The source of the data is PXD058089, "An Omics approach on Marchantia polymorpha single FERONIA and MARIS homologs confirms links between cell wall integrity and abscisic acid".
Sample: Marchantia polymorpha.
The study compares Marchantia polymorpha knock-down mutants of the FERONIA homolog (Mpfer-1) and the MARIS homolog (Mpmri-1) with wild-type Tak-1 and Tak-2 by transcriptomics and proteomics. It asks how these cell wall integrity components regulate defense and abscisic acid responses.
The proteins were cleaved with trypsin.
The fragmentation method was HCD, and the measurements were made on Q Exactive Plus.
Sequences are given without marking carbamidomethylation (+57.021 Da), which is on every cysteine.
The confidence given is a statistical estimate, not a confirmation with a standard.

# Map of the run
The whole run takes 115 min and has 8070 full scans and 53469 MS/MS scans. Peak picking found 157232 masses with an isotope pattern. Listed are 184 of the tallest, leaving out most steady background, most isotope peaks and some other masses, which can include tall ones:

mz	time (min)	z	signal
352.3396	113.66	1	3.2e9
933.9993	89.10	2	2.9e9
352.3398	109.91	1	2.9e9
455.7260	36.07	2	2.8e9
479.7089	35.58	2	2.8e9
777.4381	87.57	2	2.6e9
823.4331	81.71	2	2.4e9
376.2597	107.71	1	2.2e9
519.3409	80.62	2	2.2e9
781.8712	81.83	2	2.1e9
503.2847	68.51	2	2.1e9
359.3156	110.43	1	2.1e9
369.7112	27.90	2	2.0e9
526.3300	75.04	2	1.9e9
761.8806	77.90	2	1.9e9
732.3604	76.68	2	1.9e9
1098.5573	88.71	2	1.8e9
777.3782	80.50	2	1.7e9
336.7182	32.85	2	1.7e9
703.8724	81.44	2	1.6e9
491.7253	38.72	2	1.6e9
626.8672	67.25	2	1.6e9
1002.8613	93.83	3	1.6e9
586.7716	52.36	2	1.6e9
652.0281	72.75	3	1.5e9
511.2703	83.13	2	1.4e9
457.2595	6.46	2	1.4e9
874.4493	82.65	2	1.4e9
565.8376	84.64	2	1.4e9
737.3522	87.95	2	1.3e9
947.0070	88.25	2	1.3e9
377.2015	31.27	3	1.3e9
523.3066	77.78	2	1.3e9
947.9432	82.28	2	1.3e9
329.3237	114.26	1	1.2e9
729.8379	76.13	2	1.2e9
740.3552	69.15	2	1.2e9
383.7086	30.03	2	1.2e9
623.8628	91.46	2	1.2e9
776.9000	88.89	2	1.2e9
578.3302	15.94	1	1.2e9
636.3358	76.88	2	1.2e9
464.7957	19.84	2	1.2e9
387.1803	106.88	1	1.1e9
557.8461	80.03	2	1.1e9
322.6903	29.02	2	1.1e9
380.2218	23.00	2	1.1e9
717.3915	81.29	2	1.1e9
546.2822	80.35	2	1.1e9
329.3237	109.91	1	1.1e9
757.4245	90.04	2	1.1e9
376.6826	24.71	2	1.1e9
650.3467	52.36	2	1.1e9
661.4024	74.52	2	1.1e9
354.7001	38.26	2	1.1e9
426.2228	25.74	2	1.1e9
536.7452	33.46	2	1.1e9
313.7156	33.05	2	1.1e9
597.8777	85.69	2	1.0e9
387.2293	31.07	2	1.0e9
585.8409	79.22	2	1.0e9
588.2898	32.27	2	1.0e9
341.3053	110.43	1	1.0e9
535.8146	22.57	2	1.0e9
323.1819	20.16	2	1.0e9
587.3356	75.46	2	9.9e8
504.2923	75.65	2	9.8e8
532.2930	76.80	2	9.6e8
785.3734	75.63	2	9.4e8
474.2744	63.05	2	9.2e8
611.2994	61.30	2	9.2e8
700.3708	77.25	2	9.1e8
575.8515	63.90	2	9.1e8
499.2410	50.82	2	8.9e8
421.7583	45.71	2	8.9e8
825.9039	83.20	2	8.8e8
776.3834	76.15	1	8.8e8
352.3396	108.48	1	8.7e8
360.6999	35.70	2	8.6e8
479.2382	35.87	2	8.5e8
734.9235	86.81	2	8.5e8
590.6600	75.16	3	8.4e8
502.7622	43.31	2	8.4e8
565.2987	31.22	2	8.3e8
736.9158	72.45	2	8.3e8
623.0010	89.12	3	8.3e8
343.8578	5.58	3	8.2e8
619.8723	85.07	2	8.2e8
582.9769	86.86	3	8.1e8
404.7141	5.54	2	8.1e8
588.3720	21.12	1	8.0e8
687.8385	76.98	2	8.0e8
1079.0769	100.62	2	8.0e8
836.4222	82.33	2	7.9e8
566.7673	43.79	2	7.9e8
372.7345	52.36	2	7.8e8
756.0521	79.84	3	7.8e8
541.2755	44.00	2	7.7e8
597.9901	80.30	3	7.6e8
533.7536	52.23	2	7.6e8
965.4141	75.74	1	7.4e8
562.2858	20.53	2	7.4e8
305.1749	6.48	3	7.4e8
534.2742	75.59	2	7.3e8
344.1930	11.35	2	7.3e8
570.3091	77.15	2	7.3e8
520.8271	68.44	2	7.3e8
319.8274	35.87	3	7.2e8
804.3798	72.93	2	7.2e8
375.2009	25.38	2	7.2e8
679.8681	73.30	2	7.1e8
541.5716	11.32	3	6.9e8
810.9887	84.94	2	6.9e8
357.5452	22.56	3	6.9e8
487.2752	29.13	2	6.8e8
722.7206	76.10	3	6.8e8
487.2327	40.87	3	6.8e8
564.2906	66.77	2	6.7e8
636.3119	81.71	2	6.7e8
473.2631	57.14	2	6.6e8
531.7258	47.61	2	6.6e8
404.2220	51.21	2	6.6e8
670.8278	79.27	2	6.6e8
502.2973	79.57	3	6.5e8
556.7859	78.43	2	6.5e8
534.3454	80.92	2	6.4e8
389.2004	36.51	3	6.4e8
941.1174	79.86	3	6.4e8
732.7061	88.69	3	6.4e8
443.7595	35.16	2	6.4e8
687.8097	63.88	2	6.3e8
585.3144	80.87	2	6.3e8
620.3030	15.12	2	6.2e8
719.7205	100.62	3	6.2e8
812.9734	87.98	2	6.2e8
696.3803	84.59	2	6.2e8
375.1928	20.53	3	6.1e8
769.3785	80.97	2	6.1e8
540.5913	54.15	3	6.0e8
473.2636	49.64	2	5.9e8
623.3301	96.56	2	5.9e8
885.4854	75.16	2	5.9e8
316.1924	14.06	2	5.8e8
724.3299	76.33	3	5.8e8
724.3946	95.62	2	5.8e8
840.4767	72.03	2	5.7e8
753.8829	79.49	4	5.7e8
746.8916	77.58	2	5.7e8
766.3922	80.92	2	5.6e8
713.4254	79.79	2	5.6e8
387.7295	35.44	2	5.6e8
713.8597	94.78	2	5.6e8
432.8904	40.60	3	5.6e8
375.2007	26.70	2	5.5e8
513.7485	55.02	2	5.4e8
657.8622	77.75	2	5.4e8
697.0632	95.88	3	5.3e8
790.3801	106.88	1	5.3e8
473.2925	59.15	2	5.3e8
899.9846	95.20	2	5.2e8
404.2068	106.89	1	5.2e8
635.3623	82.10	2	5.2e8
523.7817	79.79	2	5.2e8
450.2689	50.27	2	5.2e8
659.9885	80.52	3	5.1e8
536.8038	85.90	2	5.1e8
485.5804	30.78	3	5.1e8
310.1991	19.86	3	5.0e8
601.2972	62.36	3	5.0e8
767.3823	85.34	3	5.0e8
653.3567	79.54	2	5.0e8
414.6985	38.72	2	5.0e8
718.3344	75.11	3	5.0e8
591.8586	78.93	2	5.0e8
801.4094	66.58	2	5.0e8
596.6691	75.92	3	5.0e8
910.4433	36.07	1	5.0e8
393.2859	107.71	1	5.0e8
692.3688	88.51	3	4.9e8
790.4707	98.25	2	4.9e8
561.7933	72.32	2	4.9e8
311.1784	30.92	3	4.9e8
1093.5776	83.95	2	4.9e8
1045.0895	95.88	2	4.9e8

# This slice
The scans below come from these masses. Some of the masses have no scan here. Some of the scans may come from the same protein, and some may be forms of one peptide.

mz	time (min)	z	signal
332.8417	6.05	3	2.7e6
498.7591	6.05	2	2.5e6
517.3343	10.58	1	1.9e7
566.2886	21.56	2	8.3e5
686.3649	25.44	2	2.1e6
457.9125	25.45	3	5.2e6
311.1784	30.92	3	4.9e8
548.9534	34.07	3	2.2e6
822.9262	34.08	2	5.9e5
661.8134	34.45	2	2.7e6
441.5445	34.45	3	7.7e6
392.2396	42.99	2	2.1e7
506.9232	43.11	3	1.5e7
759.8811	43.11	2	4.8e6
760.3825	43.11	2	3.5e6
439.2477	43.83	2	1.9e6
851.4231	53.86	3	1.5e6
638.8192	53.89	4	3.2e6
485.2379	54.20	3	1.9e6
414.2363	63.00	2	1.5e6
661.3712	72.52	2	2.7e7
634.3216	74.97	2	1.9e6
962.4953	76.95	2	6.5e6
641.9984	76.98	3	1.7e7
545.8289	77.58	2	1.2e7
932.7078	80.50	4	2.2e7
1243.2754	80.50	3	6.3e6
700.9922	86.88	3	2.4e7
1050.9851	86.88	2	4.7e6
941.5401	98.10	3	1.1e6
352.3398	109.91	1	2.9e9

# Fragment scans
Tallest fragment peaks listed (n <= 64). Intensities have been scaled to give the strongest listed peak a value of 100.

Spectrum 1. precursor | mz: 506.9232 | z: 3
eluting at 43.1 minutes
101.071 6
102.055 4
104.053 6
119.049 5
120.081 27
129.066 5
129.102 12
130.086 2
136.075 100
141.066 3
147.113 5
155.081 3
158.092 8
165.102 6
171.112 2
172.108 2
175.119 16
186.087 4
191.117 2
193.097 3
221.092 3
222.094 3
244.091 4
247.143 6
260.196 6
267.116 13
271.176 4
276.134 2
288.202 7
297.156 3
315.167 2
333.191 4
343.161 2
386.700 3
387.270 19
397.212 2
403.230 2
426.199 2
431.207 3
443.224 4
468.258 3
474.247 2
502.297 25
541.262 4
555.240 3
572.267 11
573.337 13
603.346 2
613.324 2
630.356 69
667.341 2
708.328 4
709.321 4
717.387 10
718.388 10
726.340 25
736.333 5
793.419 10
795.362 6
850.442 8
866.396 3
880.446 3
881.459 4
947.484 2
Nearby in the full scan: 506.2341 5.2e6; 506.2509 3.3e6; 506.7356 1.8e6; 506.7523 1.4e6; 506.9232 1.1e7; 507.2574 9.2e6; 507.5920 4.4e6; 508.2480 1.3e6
Peptide call: NAKEEPGYGADVLR
Reliability: 99%
Source protein: isoleucine--tRNA ligase (AXG93_4689s1280, A0A176WLX9)
Explained peaks: imm(Y) 136.075 | y6 630.356 | b7 726.340 | y4 502.297 | y3 387.270 | y1 175.119 | y5 573.337 | b5 572.267 | y7 793.419 | a2 158.092 | y8 850.442 | y2 288.202 | int. GA-28 101.071 | int. GA 129.066 | b2 186.087 | b4 443.224 | b7-17 709.321 | imm(E) 102.055 | y2-17 271.176 | int. GAD 244.091 | b7-18 708.328 | int. GY 221.092 | int. PG 155.081 | b5-17 555.240 | b3-17 297.156 | int. GY-28 193.097 | y9^2+ 474.247 | y6-17 613.324 | b4-17 426.199 | y12^2+ 667.341 | y9 947.484 | int. GADV 343.161 | y7^2+ 397.212

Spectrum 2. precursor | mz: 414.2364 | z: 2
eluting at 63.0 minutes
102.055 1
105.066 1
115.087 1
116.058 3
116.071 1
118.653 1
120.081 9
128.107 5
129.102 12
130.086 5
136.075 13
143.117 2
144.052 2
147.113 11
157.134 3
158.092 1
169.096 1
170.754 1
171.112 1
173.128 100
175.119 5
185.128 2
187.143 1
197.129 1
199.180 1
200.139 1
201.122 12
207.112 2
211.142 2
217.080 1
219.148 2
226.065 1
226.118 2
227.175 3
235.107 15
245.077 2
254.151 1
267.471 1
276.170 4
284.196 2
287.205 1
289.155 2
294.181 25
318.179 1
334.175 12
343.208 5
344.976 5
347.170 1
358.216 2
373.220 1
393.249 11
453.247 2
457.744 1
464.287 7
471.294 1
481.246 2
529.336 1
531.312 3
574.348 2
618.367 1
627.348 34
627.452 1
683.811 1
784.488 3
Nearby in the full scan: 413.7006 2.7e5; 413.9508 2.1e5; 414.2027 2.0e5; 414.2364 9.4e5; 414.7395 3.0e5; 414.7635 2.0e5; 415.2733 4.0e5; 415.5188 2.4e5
Peptide call: SIYAVFK
Reliability: 98%
Source protein: isoleucine--tRNA ligase (AXG93_4689s1280, A0A176WLX9)
Explained peaks: a2 173.128 | y5 627.348 | y2 294.181 | int. YA 235.107 | imm(Y) 136.075 | b2 201.122 | y1-18 129.102 | int. YAV 334.175 | y1 147.113 | y3 393.249 | imm(F) 120.081 | y4 464.287 | y1-17 130.086 | y2-18 276.170 | int. AV-28 143.117 | int. YA-28 207.112 | int. YAVF 481.246 | int. AV 171.112 | int. AVF 318.179

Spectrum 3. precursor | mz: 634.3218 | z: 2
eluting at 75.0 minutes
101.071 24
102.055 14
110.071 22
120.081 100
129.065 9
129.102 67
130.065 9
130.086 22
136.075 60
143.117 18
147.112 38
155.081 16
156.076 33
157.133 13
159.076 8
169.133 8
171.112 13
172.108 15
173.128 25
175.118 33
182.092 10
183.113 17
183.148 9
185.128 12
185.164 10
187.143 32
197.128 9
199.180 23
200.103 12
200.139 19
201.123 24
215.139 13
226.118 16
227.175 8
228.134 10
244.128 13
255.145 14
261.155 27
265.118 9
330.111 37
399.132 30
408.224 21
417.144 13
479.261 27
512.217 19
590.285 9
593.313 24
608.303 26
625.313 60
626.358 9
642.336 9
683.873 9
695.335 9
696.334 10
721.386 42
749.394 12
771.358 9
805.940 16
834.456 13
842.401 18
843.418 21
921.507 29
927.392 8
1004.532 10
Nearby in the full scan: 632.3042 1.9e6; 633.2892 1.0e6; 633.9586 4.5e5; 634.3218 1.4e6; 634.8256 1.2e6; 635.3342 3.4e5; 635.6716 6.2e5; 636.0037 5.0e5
Peptide call: QAM[+15.9949]SLLEAFNK
Reliability: 99%
Source protein: LUC7 related protein (AXG93_1593s1140, A0A176WNV6)
Explained peaks: imm(F) 120.081 | y1-18 129.102 | p-18^2+ 625.313 | y6 721.386 | y1 147.112 | b3-17 330.111 | y8 921.507 | y2 261.155 | y4 479.261 | y5 608.303 | int. SL-28 173.128 | a1 101.071 | int. SL 201.123 | int. LL-28 199.180 | y1-17 130.086 | y3 408.224 | b8-18 842.401 | int. SL-18 183.113 | a2 172.108 | imm(E) 102.055 | b4-17 417.144 | y2-17 244.128 | b2 200.103 | b2-18 182.092 | int. LL 227.175

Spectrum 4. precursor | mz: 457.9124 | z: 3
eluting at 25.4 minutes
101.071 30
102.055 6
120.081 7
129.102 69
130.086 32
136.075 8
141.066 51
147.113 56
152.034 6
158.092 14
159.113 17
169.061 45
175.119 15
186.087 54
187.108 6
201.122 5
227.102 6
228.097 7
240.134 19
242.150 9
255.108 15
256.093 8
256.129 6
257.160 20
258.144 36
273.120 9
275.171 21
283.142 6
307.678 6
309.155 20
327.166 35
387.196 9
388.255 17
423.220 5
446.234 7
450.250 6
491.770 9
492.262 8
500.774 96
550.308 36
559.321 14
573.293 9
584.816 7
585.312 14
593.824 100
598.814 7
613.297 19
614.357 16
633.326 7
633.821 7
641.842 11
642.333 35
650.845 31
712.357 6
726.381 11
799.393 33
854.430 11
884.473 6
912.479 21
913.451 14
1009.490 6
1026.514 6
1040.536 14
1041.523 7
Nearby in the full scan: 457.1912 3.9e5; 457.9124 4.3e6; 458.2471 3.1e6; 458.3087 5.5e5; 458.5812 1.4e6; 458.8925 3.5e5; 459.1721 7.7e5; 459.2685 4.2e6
Peptide call: ANSVTREPEIQK
Reliability: 99%
Source protein: isoleucine--tRNA ligase (AXG93_4689s1280, A0A176WLX9)
Explained peaks: y10^2+ 593.824 | y8^2+ 500.774 | y1-18 129.102 | y1 147.113 | b2 186.087 | b2-17 169.061 | y9^2+ 550.308 | y2-17 258.144 | y11-17^2+ 642.333 | y1-17 130.086 | y11^2+ 650.845 | imm(Q) 101.071 | y2 275.171 | y2-18 257.160 | int. SV-28 159.113 | y3 388.255 | b3-18 255.108 | a2 158.092 | y10-17^2+ 585.312 | y11-18^2+ 641.842 | y8-18^2+ 491.770 | int. IQ 242.150 | int. TRE 387.196 | b3 273.120 | b3-17 256.093 | y8-17^2+ 492.262 | y10-18^2+ 584.816 | imm(E) 102.055 | int. SV 187.108 | y7^2+ 450.250 | y5^2+ 307.678 | int. EP 227.102 | int. VT 201.122

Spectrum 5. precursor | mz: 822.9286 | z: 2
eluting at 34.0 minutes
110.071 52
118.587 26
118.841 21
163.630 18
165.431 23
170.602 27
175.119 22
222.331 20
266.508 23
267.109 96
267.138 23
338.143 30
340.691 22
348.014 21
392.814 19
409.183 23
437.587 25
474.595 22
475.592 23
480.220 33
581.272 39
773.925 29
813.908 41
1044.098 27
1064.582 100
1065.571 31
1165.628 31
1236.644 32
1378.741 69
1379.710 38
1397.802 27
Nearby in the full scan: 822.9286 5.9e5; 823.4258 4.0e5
Peptide call: HEAAATPQVAQATPPR
Reliability: 90%
Source protein: C2 domain-containing protein (AXG93_1860s1400, A0A176VER7)
Explained peaks: y10 1064.582 | b2 267.109 | y14 1378.741 | imm(H) 110.071 | b6 581.272 | b5 480.220 | y11 1165.628 | b3 338.143 | b4 409.183 | y1 175.119

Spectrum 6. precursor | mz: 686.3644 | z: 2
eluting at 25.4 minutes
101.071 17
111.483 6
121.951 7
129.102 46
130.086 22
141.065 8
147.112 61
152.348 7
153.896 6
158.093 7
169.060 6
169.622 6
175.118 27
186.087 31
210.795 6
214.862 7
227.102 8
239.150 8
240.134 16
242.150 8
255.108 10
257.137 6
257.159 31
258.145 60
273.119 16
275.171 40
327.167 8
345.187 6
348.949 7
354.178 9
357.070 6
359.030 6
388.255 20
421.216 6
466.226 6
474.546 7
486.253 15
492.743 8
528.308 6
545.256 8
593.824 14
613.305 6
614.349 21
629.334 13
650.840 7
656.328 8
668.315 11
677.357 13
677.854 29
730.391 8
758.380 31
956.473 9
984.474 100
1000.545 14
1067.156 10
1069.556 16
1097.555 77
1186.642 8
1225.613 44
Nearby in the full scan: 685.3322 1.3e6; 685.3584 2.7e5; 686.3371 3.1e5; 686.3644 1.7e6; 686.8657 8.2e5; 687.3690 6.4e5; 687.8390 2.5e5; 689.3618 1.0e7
Same neutral mass as scan 4, at another charge and at about the same time. The peaks in common include that scan's b2, b3, y1, y2, y3, y10^2+ and y11^2+.
Peptide call: ANSVTREPEIQK
Reliability: 99%
Source protein: isoleucine--tRNA ligase (AXG93_4689s1280, A0A176WLX9)
Explained peaks: b9 984.474 | b10 1097.555 | y1 147.112 | y2-17 258.145 | y1-18 129.102 | b11 1225.613 | y2 275.171 | y2-18 257.159 | b7 758.380 | b2 186.087 | p-17^2+ 677.854 | y1-17 130.086 | y5 614.349 | y3 388.255 | imm(Q) 101.071 | a10 1069.556 | b3 273.119 | y10^2+ 593.824 | y8 1000.545 | b6 629.334 | p-18^2+ 677.357 | b3-18 255.108 | b4-18 354.178 | a9 956.473 | int. IQ 242.150 | y10 1186.642 | int. EP 227.102 | b9^2+ 492.743 | a2 158.093 | y11^2+ 650.840 | b11^2+ 613.305 | b2-17 169.060

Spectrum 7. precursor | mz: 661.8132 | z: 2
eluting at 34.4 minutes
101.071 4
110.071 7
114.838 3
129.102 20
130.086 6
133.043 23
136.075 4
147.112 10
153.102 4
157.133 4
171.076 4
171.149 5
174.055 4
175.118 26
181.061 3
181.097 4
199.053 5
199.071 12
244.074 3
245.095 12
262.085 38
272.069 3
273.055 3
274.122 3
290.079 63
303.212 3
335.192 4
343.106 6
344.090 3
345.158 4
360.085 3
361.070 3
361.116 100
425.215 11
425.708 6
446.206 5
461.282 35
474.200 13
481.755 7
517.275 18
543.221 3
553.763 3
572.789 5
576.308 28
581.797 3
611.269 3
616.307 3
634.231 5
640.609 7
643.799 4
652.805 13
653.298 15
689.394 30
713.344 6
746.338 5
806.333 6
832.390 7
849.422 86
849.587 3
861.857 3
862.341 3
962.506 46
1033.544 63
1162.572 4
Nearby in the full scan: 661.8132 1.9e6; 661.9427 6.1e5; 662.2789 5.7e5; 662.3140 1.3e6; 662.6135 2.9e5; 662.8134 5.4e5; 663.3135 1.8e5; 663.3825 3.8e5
Peptide call: CEALCIDGTKR
Reliability: 99%
Source protein: Eukaryotic translation initiation factor 4C (AXG93_402s1340, A0A176WDN5)
Explained peaks: b3 361.116 | y7 849.422 | b2 290.079 | y9 1033.544 | y8 962.506 | a2 262.085 | y4 461.282 | y6 689.394 | y5 576.308 | y1 175.118 | a1 133.043 | y9^2+ 517.275 | p-17^2+ 653.298 | b4 474.200 | p-18^2+ 652.805 | y7^2+ 425.215 | y8^2+ 481.755 | y7-17 832.390 | b3-18 343.106 | a4 446.206 | b5 634.231 | y10-18^2+ 572.789 | int. ALC 345.158 | y2 303.212 | y10^2+ 581.797 | b2-18 272.069 | int. LC 274.122 | b7 862.341

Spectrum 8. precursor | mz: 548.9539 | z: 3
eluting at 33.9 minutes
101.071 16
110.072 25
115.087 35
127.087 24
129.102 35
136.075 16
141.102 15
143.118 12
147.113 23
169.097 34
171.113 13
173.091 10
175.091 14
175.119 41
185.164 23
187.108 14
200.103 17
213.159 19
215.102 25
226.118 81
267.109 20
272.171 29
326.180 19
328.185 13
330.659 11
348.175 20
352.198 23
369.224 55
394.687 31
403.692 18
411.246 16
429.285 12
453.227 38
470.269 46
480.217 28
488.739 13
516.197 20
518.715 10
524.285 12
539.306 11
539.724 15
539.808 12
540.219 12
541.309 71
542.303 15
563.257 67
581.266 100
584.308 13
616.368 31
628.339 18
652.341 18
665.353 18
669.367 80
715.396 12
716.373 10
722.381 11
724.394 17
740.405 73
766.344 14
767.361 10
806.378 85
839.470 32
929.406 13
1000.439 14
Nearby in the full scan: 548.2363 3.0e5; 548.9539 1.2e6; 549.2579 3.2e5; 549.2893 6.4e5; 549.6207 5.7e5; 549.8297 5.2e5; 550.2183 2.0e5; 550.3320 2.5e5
Same neutral mass as scan 5, in a different charge state and at about the same time. The peaks in common include that scan's b2, b5, b6 and y1.
Peptide call: HEAAATPQVAQATPPR
Reliability: 99%
Source protein: C2 domain-containing protein (AXG93_1860s1400, A0A176VER7)
Explained peaks: b6 581.266 | b8 806.378 | int. PQ 226.118 | y6 669.367 | y7 740.405 | y5 541.309 | b6-18 563.257 | y3 369.224 | y4 470.269 | y1 175.119 | b9^2+ 453.227 | y8 839.470 | b8-18^2+ 394.687 | y2 272.171 | b5 480.217 | imm(H) 110.072 | y3-17 352.198 | b2 267.109 | y6-18^2+ 326.180 | y6-17 652.341 | b8^2+ 403.692 | int. AQ 200.103 | imm(Q) 101.071 | int. VA 171.113 | y5-17 524.285 | int. VA-28 143.118 | b7-18^2+ 330.659 | int. AT 173.091

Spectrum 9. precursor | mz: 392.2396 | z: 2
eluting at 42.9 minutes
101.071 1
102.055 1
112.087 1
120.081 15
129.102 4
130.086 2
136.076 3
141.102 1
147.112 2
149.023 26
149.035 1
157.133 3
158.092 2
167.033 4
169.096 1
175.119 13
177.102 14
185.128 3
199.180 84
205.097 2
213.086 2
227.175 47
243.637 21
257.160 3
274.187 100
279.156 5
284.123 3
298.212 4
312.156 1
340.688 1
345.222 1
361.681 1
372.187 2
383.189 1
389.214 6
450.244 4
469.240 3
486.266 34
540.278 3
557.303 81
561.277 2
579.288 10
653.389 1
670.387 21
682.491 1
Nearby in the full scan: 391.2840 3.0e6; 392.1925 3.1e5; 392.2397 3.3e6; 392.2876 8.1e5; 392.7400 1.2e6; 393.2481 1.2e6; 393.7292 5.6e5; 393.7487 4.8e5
Peptide call: LLAPDVR
Reliability: 99%
Source protein: LUC7 related protein (AXG93_1593s1140, A0A176WNV6)
Explained peaks: y2 274.187 | a2 199.180 | y5 557.303 | b2 227.175 | y4 486.266 | y6 670.387 | y4^2+ 243.637 | y1 175.119 | y3 389.214 | y5^2+ 279.156 | b3 298.212 | int. LA-28 157.133 | y2-17 257.160 | y4-17 469.240 | int. LA 185.128 | int. APD 284.123 | y5-17 540.278 | int. PD 213.086 | y3-17 372.187 | y1-17 158.092 | imm(R-17) 112.087 | int. AP-28 141.102 | int. APDV 383.189 | int. PDV 312.156 | int. AP 169.096

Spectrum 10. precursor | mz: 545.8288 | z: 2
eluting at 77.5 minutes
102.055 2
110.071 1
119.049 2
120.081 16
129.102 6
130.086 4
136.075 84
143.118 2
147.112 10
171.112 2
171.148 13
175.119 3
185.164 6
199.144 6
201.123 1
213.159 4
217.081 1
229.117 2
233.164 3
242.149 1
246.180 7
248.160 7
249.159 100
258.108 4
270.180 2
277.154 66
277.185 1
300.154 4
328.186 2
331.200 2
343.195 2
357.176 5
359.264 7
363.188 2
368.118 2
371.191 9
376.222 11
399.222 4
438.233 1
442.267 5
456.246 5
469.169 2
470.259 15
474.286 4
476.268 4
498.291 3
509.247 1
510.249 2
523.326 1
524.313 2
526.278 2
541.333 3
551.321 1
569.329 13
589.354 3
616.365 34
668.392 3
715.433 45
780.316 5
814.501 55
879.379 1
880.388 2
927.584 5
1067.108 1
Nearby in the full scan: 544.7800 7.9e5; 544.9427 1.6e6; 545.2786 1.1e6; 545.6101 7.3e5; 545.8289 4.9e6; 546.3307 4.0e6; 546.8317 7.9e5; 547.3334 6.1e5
Peptide call: YLVVAADLVK
Reliability: 99%
Source protein: isoleucine--tRNA ligase (AXG93_4689s1280, A0A176WLX9)
Explained peaks: a2 249.159 | imm(Y) 136.075 | b2 277.154 | y8 814.501 | y7 715.433 | y6 616.365 | int. VV-28 171.148 | b3 376.222 | y1 147.112 | int. AADL 371.191 | y2 246.180 | y3 359.264 | int. VV 199.144 | int. LV-28 185.164 | y1-18 129.102 | y9 927.584 | int. VAAD 357.176 | y4 474.286 | int. ADLV 399.222 | y1-17 130.086 | int. ADL 300.154 | int. LV 213.159 | int. AAD 258.108 | int. VA 171.112 | int. VVA 270.180 | int. VA-28 143.118 | int. DLV 328.186 | int. DL 229.117 | int. VAA 242.149 | int. DL-28 201.123

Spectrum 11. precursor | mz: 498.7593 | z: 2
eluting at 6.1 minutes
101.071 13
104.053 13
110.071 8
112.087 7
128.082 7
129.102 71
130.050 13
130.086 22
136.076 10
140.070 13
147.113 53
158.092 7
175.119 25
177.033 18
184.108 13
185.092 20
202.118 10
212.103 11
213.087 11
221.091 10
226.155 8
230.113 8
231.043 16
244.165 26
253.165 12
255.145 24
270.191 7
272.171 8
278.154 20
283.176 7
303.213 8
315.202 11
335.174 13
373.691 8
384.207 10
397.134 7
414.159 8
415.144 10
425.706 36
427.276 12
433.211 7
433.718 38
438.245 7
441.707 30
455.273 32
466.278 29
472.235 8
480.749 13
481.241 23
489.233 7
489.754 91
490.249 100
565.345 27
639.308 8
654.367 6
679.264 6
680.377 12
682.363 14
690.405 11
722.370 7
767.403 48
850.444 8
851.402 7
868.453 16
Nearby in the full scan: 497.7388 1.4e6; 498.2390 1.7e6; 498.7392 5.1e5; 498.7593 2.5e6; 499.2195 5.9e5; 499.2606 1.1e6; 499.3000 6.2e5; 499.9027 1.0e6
Peptide call: QTSDVYRK
Reliability: 99%
Source protein: isoleucine--tRNA ligase (AXG93_4689s1280, A0A176WLX9)
Explained peaks: p-17^2+ 490.249 | p-18^2+ 489.754 | y1-18 129.102 | y1 147.113 | y6 767.403 | b7^2+ 425.706 | y3 466.278 | y4 565.345 | y1-17 130.086 | y7 868.453 | a1 101.071 | y5 680.377 | b2-17 213.087 | b2-18 212.103 | b4-17 415.144 | y6^2+ 384.207 | imm(Y) 136.076 | a2 202.118 | b2 230.113 | y7-18 850.444 | b4-18 414.159 | y2 303.213 | y4^2+ 283.176 | imm(R-17) 112.087

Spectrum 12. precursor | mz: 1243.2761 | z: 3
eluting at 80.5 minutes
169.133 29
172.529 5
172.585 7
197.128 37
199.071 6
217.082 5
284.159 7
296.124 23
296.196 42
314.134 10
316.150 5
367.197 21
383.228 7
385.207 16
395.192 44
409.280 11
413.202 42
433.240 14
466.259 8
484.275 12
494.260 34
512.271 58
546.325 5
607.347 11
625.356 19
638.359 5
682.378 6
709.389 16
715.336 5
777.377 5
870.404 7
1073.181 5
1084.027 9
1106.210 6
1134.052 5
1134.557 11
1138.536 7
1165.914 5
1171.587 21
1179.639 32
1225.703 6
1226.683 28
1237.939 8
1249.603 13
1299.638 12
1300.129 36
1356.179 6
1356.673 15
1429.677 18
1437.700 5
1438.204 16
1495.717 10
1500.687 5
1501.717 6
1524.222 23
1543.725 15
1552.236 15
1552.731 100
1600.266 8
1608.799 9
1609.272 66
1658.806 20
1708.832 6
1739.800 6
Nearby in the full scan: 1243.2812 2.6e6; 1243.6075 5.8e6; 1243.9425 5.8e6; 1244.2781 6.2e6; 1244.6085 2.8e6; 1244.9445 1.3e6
Peptide call: ESPVVIGGDYITTETGTGLVHTAPGHGQEDYITGQK
Reliability: 90%
Source protein: isoleucine--tRNA ligase (AXG93_4689s1280, A0A176WLX9)
Explained peaks: b5 512.271 | b4-18 395.192 | int. PVV 296.196 | b4 413.202 | b5-18 494.260 | b3-18 296.124 | b6 625.356 | y13 1429.677 | y6 709.389 | y27^2+ iso1 1438.204 | a4 385.207 | y30^2+ 1552.236 | y26^2+ iso1 1356.673 | y30-17^2+ 1543.725 | y4 433.240 | a5 484.275 | y25^2+ 1299.638 | int. PVVI 409.280 | b6-18 607.347 | y22^2+ iso1 1134.557 | b3 314.134 | y31^2+ 1608.799 | y31-17^2+ 1600.266 | int. SPVV 383.228 | y10 1138.536 | int. SPV 284.159 | b30-17^2+ 1501.717 | y26^2+ 1356.179 | b2-18 199.071 | b7 682.378 | b2 217.082 | y14 1500.687 | y13^2+ 715.336 | y27^2+ 1437.700 | y22^2+ 1134.052 | y5 546.325

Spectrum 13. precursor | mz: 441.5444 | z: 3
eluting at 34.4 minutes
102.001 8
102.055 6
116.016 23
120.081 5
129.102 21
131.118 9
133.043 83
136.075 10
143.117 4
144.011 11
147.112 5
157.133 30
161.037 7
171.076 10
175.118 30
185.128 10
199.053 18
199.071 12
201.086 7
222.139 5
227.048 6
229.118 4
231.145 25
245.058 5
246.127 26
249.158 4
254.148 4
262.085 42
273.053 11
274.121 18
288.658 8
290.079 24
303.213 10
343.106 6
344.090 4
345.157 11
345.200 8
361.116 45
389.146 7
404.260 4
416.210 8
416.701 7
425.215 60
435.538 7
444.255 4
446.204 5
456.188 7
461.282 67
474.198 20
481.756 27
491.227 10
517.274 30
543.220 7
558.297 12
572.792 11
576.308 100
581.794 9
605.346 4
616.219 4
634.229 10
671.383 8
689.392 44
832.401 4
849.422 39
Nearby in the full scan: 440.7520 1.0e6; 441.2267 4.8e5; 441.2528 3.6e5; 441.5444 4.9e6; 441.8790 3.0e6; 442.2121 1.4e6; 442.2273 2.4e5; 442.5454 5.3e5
The same neutral mass as scan 7, at another charge and at about the same time. Recurring here: scan 7's y4, y5, y6, y7, y7^2+, y8^2+, y9^2+ and y10^2+.
Peptide call: CEALCIDGTKR
Reliability: 99%
Source protein: Eukaryotic translation initiation factor 4C (AXG93_402s1340, A0A176WDN5)
Explained peaks: y5 576.308 | a1 133.043 | y4 461.282 | y7^2+ 425.215 | b3 361.116 | y6 689.392 | a2 262.085 | y7 849.422 | y1 175.118 | int. AL-28 157.133 | y9^2+ 517.274 | y8^2+ 481.756 | int. LC-28 246.127 | y4^2+ 231.145 | b2 290.079 | b4 474.198 | int. LC 274.121 | y5-18 558.297 | int. ALC 345.157 | y10-18^2+ 572.792 | y2 303.213 | b5 634.229 | int. AL 185.128 | y10^2+ 581.794 | y7-18^2+ 416.210 | y6^2+ 345.200 | y5^2+ 288.658 | y6-18 671.383 | b4-18 456.188 | y7-17^2+ 416.701 | int. EA 201.086 | int. CID 389.146 | p-18^3+ 435.538 | imm(E) 102.055 | b3-18 343.106 | a4 446.204 | y4-18^2+ 222.139 | y3 404.260 | y7-17 832.401 | b5-18 616.219 | y4-17 444.255 | int. ID 229.118

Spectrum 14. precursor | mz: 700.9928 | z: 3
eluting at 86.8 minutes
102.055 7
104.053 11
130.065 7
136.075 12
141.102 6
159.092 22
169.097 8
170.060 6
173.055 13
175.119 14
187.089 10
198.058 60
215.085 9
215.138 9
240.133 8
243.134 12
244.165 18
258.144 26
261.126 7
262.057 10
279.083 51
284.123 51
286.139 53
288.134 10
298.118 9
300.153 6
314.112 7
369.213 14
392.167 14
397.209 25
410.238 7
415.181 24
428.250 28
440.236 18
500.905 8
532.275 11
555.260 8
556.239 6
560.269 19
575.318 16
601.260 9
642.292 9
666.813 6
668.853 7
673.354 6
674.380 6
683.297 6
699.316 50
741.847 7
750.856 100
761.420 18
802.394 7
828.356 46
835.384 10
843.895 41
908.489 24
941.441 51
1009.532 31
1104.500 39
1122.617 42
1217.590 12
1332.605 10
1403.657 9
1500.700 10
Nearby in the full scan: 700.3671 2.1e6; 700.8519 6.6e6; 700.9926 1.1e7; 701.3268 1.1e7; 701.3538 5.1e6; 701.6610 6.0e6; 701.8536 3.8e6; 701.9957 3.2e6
Peptide call: DGLEWPADLYLEGSDQHR
Reliability: 99%
Source protein: isoleucine--tRNA ligase (AXG93_4689s1280, A0A176WLX9)
Explained peaks: y13^2+ 750.856 | b3 286.139 | int. PAD 284.123 | y8 941.441 | y6 699.316 | y7 828.356 | y14^2+ 843.895 | y9 1104.500 | a3 258.144 | int. PADL 397.209 | b4 415.181 | imm(W) 159.092 | int. PADLY 560.269 | y3 440.236 | y1 175.119 | b2 173.055 | int. LE 243.134 | imm(Y) 136.075 | y10 1217.590 | y14-17^2+ 835.384 | y11 1332.605 | y13 1500.700 | int. LE-28 215.138 | b5 601.260 | y12 1403.657 | y5 642.292 | int. PA 169.097 | y4 555.260 | imm(E) 102.055 | y13-18^2+ 741.847 | int. GLE 300.153 | int. PA-28 141.102 | y11^2+ 666.813 | int. PADLYL 673.354
Likely co-fragmented peptide: MM[+15.9949]LTFSVFPSPK (2+), giving y2 244.165 | b2 279.083 | b3 392.167 | y4 428.250 | y5 575.318 | y7 761.420 | y8 908.489 | y9 1009.532 | y10 1122.617

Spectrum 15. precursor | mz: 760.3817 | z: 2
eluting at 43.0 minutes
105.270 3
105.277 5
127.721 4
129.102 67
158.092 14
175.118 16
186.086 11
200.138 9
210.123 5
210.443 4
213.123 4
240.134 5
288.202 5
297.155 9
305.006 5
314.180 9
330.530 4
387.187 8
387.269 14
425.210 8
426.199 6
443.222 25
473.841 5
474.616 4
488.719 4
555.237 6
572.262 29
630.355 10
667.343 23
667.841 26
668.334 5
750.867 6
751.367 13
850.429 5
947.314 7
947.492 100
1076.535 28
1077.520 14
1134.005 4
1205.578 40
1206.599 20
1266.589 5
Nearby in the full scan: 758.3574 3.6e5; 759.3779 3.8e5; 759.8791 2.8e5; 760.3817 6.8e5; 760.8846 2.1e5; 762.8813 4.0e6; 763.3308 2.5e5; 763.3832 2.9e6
Peptide call: NAKEEPGYGADVLR picked at isotope +1
Reliability: 99%
Source protein: isoleucine--tRNA ligase (AXG93_4689s1280, A0A176WLX9)
Explained peaks: y9 947.492 | y11 1205.578 | b5 572.262 | y10 1076.535 | y12^2+ iso1 667.841 | b4 443.222 | y12^2+ 667.343 | y1 175.118 | y3 387.269 | a2 158.092 | p-17^2+ 751.367 | b2 186.086 | y6 630.355 | b3 314.180 | int. AK 200.138 | b3-17 297.155 | b4-18 425.210 | int. KEE 387.187 | b4-17 426.199 | b5-17 555.237 | p-18^2+ 750.867 | y2 288.202 | y8 850.429

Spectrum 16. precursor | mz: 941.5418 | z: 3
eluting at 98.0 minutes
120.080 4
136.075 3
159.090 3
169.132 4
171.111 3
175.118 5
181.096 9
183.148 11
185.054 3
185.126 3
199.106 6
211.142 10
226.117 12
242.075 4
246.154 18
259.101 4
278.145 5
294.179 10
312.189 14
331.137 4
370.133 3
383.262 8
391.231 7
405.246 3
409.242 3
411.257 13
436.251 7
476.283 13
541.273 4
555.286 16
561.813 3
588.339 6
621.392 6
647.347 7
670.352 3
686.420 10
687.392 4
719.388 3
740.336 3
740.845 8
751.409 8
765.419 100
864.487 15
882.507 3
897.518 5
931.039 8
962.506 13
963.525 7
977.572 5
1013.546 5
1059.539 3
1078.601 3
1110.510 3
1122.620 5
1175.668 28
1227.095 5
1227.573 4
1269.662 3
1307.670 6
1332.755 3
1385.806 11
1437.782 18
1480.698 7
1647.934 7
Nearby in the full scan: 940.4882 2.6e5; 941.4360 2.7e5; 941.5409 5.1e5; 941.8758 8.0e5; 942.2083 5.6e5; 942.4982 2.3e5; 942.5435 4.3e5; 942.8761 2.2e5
Peptide call: ALMPQPLPNPPPLAPLPTLVPLPPDAR
Reliability: 99%
Source protein: LUC7 related protein (AXG93_1593s1140, A0A176WNV6)
Explained peaks: y7 765.419 | y11 1175.668 | y2 246.154 | b14 1437.782 | y5 555.286 | y8 864.487 | int. LPT 312.189 | int. PPPLA 476.283 | b9 962.506 | int. PTLV 411.257 | int. PQ 226.117 | y13 1385.806 | int. PL-28 183.148 | int. PL 211.142 | int. LPT-18 294.179 | y3^2+ 181.096 | b7 751.409 | y18^2+ 931.039 | b16 1647.934 | int. PQPL 436.251 | int. PQPLPN 647.347 | y11^2+ 588.339 | int. PLPTLV 621.392 | int. PT 199.106 | y1 175.118 | y9 977.572 | y5^2+ 278.145 | b5 541.273 | y17^2+ 882.507 | int. PT-28 171.111 | int. PLPT 409.242 | b2 185.126 | int. PPPL 405.246

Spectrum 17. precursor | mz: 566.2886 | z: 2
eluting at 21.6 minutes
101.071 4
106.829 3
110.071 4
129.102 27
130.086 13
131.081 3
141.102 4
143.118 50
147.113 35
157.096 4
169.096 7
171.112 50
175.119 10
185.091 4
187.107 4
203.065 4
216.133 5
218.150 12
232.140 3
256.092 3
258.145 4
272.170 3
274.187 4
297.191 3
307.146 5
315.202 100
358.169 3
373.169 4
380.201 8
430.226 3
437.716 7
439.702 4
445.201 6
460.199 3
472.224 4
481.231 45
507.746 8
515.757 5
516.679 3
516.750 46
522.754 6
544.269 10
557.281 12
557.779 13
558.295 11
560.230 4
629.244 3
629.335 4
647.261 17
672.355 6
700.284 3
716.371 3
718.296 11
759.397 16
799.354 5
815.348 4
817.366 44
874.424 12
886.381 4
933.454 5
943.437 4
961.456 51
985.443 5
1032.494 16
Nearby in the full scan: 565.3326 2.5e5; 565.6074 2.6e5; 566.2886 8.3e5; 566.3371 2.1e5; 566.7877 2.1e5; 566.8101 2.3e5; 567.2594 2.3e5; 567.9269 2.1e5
Peptide call: VASDSKNDPAK
Reliability: 90%
Source protein: isoleucine--tRNA ligase (AXG93_4689s1280, A0A176WLX9)
Explained peaks: y3 315.202 | y9 961.456 | a2 143.118 | b2 171.112 | y10^2+ 516.750 | y9^2+ 481.231 | b8 817.366 | y1 147.113 | y1-18 129.102 | y7 759.397 | y10 1032.494 | p-18^2+ iso1 557.779 | y1-17 130.086 | y8 874.424 | p-18^2+ 557.281 | y2 218.150 | y5 544.269 | y10-18^2+ 507.746 | y7^2+ 380.201 | y8^2+ 437.716 | int. PA 169.096 | int. DSKN 445.201 | b8-18 799.354 | int. SK 216.133 | int. SD 203.065 | b4 373.169 | y9-18^2+ 472.224 | y9-18 943.437 | b3 258.145 | int. PA-28 141.102 | y3-18 297.191 | y4 430.226 | int. KND 358.169 | b5 460.199

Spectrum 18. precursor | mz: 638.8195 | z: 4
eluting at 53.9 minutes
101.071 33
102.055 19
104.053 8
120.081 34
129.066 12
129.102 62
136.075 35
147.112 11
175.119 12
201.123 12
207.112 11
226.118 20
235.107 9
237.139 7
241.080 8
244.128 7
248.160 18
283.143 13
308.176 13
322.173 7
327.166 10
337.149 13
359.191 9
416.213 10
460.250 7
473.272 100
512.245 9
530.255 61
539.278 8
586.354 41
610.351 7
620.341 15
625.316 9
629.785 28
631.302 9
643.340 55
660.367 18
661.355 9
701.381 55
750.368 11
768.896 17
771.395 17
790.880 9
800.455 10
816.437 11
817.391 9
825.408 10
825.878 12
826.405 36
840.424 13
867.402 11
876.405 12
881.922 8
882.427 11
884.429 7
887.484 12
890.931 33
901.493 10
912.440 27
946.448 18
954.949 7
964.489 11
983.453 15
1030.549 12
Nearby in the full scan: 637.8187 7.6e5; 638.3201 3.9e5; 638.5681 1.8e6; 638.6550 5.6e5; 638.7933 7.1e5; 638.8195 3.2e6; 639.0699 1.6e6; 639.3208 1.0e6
Peptide call: KSAEGGLQEDSQYKETVDLPQTK picked at isotope +1
Reliability: 99%
Source protein: isoleucine--tRNA ligase (AXG93_4689s1280, A0A176WLX9)
Explained peaks: y4 473.272 | y1-18 129.102 | b6 530.255 | b7 643.340 | y6 701.381 | y5 586.354 | y14^2+ 826.405 | imm(Y) 136.075 | imm(Q) 101.071 | y15^2+ 890.931 | int. PQ 226.118 | imm(E) 102.055 | y16-17^2+ 946.448 | y2 248.160 | b8 771.395 | y13^2+ 768.896 | b18^2+ 983.453 | int. TV 201.123 | b15^2+ 825.878 | b16^2+ 876.405 | b16-18^2+ 867.402 | y1 147.112 | b9-18 882.427 | int. PQT 327.166 | y7 800.455 | y8 901.493 | b4 416.213 | y11^2+ 661.355 | b6-18 512.245 | y3-17 359.191 | y15-18^2+ 881.922 | y4^2+ 237.139 | b7^2+ 322.173

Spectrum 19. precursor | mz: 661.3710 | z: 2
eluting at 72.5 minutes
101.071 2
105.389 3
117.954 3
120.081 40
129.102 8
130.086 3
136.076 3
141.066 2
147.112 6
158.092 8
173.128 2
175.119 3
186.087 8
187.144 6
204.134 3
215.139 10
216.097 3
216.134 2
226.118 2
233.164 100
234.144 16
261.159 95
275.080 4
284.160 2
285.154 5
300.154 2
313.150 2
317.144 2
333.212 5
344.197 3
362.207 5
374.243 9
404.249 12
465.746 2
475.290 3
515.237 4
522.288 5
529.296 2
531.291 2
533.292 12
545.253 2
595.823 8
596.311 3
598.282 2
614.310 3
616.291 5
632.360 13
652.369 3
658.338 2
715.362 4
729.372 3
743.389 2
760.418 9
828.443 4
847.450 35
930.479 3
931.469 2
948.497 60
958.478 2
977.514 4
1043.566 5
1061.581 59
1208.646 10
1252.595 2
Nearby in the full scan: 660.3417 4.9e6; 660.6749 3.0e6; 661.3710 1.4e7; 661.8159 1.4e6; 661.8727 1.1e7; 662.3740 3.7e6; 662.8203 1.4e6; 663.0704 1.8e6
Peptide call: IFLTSQVEAVSK
Reliability: 99%
Source protein: isoleucine--tRNA ligase (AXG93_4689s1280, A0A176WLX9)
Explained peaks: a2 233.164 | b2 261.159 | y9 948.497 | y10 1061.581 | imm(F) 120.081 | y8 847.450 | y2 234.144 | y6 632.360 | y5 533.292 | y4 404.249 | y11 1208.646 | int. LT 215.139 | b3 374.243 | y7 760.418 | y11-18^2+ 595.823 | y1-18 129.102 | int. LT-28 187.144 | y1 147.112 | y3 333.212 | y10-18^2+ 522.288 | y10-18 1043.566 | int. FLT 362.207 | b4 475.290 | y11-17^2+ 596.311 | int. FLT-18 344.197 | p-18^2+ 652.369 | y1-17 130.086 | int. SQ 216.097 | y9-18 930.479 | y7-17 743.389 | int. VEA 300.154 | y10^2+ 531.291 | y2-18 216.134 | imm(Q) 101.071 | int. TSQ 317.144 | y9-17 931.469 | y9-18^2+ 465.746

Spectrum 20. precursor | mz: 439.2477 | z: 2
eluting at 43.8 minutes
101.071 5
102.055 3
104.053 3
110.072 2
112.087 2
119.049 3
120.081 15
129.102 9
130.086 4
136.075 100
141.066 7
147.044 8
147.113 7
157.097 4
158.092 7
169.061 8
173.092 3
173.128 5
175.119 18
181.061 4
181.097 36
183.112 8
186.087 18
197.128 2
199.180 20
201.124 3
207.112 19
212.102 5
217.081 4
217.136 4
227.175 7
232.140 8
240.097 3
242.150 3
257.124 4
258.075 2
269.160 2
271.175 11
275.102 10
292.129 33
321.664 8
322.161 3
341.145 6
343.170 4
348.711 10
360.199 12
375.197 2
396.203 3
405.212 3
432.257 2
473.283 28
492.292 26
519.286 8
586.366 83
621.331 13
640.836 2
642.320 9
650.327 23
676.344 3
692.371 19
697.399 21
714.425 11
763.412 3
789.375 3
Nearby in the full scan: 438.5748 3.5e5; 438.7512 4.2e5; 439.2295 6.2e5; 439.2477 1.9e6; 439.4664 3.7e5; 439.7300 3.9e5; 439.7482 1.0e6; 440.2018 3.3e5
Peptide call: YQLLQGR
Reliability: 99%
Source protein: isoleucine--tRNA ligase (AXG93_4689s1280, A0A176WLX9)
Explained peaks: imm(Y) 136.075 | y5 586.366 | b2 292.129 | y4 473.283 | y6-17 697.399 | int. LL-28 199.180 | int. QG 186.087 | y1 175.119 | y3 360.199 | y6 714.425 | b2-17 275.102 | y2 232.140 | int. LL 227.175 | y1-17 158.092 | imm(Q) 101.071 | y3-17 343.170 | b3 405.212 | int. QL 242.150 | imm(R-17) 112.087

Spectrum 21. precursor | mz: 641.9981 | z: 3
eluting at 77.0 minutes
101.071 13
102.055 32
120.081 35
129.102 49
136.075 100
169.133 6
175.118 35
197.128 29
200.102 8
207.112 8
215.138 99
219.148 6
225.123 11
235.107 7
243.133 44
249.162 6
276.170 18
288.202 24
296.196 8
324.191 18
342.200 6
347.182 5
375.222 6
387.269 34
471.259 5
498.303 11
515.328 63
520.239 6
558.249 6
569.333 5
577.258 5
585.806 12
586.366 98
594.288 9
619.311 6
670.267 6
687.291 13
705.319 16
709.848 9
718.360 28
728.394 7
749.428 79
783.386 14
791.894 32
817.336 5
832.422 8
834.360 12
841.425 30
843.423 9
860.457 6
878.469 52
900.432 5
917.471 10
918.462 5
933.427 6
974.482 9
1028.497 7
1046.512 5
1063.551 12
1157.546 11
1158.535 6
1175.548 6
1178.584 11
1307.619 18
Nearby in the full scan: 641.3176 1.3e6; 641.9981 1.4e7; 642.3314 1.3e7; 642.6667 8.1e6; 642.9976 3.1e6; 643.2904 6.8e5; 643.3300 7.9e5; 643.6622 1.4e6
Peptide call: ELVFKEDGQEYAQVLR
Reliability: 99%
Source protein: Eukaryotic translation initiation factor 4C (AXG93_402s1340, A0A176WDN5)
Explained peaks: imm(Y) 136.075 | a2 215.138 | y5 586.366 | y6 749.428 | y4 515.328 | y7 878.469 | b2 243.133 | imm(F) 120.081 | y1 175.118 | y3 387.269 | a1 102.055 | y13^2+ 791.894 | y14^2+ 841.425 | y12^2+ 718.360 | y2 288.202 | int. FK 276.170 | y11 1307.619 | b3-18 324.191 | y13-17^2+ 783.386 | imm(Q) 101.071 | y9 1063.551 | b2-18 225.123 | y10 1178.584 | y4-17 498.303 | b10-18 1157.546 | y12-17^2+ 709.848 | b7-18 843.423 | y14-18^2+ 832.422 | int. YA-28 207.112 | int. AQ 200.102 | b9-18 1028.497 | b6-18 728.394 | int. YA 235.107 | int. FKED 520.239 | b3 342.200 | y6^2+ 375.222 | b10 1175.548 | b10-17 1158.535 | y7-18 860.457 | b9 1046.512 | y5-17 569.333 | b4-18 471.259 | b8 918.462

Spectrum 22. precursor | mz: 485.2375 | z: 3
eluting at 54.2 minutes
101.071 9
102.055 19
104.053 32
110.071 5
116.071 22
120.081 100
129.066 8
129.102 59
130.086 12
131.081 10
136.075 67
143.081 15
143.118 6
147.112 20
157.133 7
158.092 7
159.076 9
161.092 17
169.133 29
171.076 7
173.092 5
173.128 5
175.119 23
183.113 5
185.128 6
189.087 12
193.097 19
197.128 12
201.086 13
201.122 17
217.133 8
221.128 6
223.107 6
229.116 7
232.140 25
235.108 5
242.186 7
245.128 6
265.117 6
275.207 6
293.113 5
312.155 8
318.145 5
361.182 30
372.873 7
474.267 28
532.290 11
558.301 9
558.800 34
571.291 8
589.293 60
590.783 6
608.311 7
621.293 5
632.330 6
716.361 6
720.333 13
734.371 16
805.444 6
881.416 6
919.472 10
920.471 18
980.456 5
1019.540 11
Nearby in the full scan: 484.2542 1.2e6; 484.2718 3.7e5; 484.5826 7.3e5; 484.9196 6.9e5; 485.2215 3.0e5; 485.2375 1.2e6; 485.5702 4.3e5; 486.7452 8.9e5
Peptide call: LKEAEYMDLEGR
Reliability: 98%
Source protein: LUC7 related protein (AXG93_1593s1140, A0A176WNV6)
Explained peaks: imm(Y) 136.075 | y5 589.293 | imm(M) 104.053 | y3 361.182 | y4 474.267 | y2 232.140 | y1 175.119 | imm(E) 102.055 | b6 734.371 | y6 720.333 | b2 242.186 | y1-17 158.092 | b6-18 716.361

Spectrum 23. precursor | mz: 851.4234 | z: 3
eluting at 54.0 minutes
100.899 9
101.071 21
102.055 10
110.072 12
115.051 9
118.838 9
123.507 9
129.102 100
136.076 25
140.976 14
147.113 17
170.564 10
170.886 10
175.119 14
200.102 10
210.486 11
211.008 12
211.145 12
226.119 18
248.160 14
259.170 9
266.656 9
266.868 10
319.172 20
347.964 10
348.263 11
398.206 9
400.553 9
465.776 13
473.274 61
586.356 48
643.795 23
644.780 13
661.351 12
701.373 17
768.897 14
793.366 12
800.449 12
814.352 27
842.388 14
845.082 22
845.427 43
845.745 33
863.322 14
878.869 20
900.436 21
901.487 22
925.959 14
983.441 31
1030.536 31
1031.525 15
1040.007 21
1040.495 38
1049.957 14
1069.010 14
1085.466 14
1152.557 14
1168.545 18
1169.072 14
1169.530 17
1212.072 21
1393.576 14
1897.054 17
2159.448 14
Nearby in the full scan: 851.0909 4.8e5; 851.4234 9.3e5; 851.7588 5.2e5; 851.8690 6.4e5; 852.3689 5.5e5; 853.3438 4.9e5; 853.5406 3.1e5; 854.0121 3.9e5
Peptide call: KSAEGGLQEDSQYKETVDLPQTK picked at isotope +1
Reliability: 99%
Source protein: isoleucine--tRNA ligase (AXG93_4689s1280, A0A176WLX9)
Explained peaks: y1-18 129.102 | y4 473.274 | y5 586.356 | p-17^3+ 845.427 | y9 1030.536 | b18^2+ 983.441 | imm(Y) 136.076 | y8 901.487 | p-18^3+ 845.082 | y22^2+ 1212.072 | b19^2+ 1040.007 | imm(Q) 101.071 | b9 900.436 | int. PQ 226.119 | y21^2+ 1168.545 | y6 701.373 | y1 147.113 | b21^2+ 1152.557 | y2 248.160 | b11-17 1085.466 | y13^2+ 768.897 | b17^2+ 925.959 | y7 800.449 | int. LP 211.145 | y11^2+ 661.351 | imm(E) 102.055 | b4-18 398.206 | int. GG 115.051

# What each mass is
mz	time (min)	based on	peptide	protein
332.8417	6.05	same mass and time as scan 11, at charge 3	QTSDVYRK	isoleucine--tRNA ligase (A0A176WLX9)
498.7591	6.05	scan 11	QTSDVYRK	isoleucine--tRNA ligase (A0A176WLX9)
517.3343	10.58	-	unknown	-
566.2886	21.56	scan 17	VASDSKNDPAK	isoleucine--tRNA ligase (A0A176WLX9)
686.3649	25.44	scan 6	ANSVTREPEIQK	isoleucine--tRNA ligase (A0A176WLX9)
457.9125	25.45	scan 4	ANSVTREPEIQK	isoleucine--tRNA ligase (A0A176WLX9)
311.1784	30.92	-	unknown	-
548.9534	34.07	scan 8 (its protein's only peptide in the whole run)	HEAAATPQVAQATPPR	C2 domain-containing protein (A0A176VER7) (rests on one peptide)
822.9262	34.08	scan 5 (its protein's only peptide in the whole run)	HEAAATPQVAQATPPR	C2 domain-containing protein (A0A176VER7) (rests on one peptide)
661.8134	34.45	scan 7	CEALCIDGTKR	Eukaryotic translation initiation factor 4C (A0A176WDN5)
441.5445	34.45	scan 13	CEALCIDGTKR	Eukaryotic translation initiation factor 4C (A0A176WDN5)
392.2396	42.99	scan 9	LLAPDVR	LUC7 related protein (A0A176WNV6)
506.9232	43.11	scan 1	NAKEEPGYGADVLR	isoleucine--tRNA ligase (A0A176WLX9)
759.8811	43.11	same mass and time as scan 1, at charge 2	NAKEEPGYGADVLR	isoleucine--tRNA ligase (A0A176WLX9)
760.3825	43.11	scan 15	NAKEEPGYGADVLR picked at isotope +1	isoleucine--tRNA ligase (A0A176WLX9)
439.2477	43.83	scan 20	YQLLQGR	isoleucine--tRNA ligase (A0A176WLX9)
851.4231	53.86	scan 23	KSAEGGLQEDSQYKETVDLPQTK picked at isotope +1	isoleucine--tRNA ligase (A0A176WLX9)
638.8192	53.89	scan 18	KSAEGGLQEDSQYKETVDLPQTK picked at isotope +1	isoleucine--tRNA ligase (A0A176WLX9)
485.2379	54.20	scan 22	LKEAEYMDLEGR	LUC7 related protein (A0A176WNV6)
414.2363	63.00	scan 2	SIYAVFK	isoleucine--tRNA ligase (A0A176WLX9)
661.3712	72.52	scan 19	IFLTSQVEAVSK	isoleucine--tRNA ligase (A0A176WLX9)
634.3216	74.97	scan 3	QAM[+15.9949]SLLEAFNK	LUC7 related protein (A0A176WNV6)
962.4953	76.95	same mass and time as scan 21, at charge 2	ELVFKEDGQEYAQVLR	Eukaryotic translation initiation factor 4C (A0A176WDN5)
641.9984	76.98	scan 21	ELVFKEDGQEYAQVLR	Eukaryotic translation initiation factor 4C (A0A176WDN5)
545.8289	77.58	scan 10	YLVVAADLVK	isoleucine--tRNA ligase (A0A176WLX9)
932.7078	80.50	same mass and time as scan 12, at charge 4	ESPVVIGGDYITTETGTGLVHTAPGHGQEDYITGQK	isoleucine--tRNA ligase (A0A176WLX9)
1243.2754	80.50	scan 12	ESPVVIGGDYITTETGTGLVHTAPGHGQEDYITGQK	isoleucine--tRNA ligase (A0A176WLX9)
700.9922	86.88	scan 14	DGLEWPADLYLEGSDQHR	isoleucine--tRNA ligase (A0A176WLX9)
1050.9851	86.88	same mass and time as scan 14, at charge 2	DGLEWPADLYLEGSDQHR	isoleucine--tRNA ligase (A0A176WLX9)
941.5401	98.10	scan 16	ALMPQPLPNPPPLAPLPTLVPLPPDAR	LUC7 related protein (A0A176WNV6)
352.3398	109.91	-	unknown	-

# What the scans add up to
- Scans 1, 2, 4, 6, 10, 11, 12, 14, 15, 17, 18, 19, 20 and 23: 11 peptides of isoleucine--tRNA ligase (AXG93_4689s1280, A0A176WLX9). These scans cover residues 313-323, 588-610, 615-626, 676-682, 806-812, 896-905, 939-974, 1176-1193, 1248-1261, 1282-1289 and 1510-1521 of its 1789 residues.
- Scans 3, 9, 16 and 22: 4 peptides of LUC7 related protein (AXG93_1593s1140, A0A176WNV6). These scans cover residues 304-315, 337-347, 350-376 and 426-432 of its 566 residues.
- Scans 7, 13 and 21: 2 peptides of Eukaryotic translation initiation factor 4C (AXG93_402s1340, A0A176WDN5). These scans cover residues 108-123 and 130-140 of its 228 residues.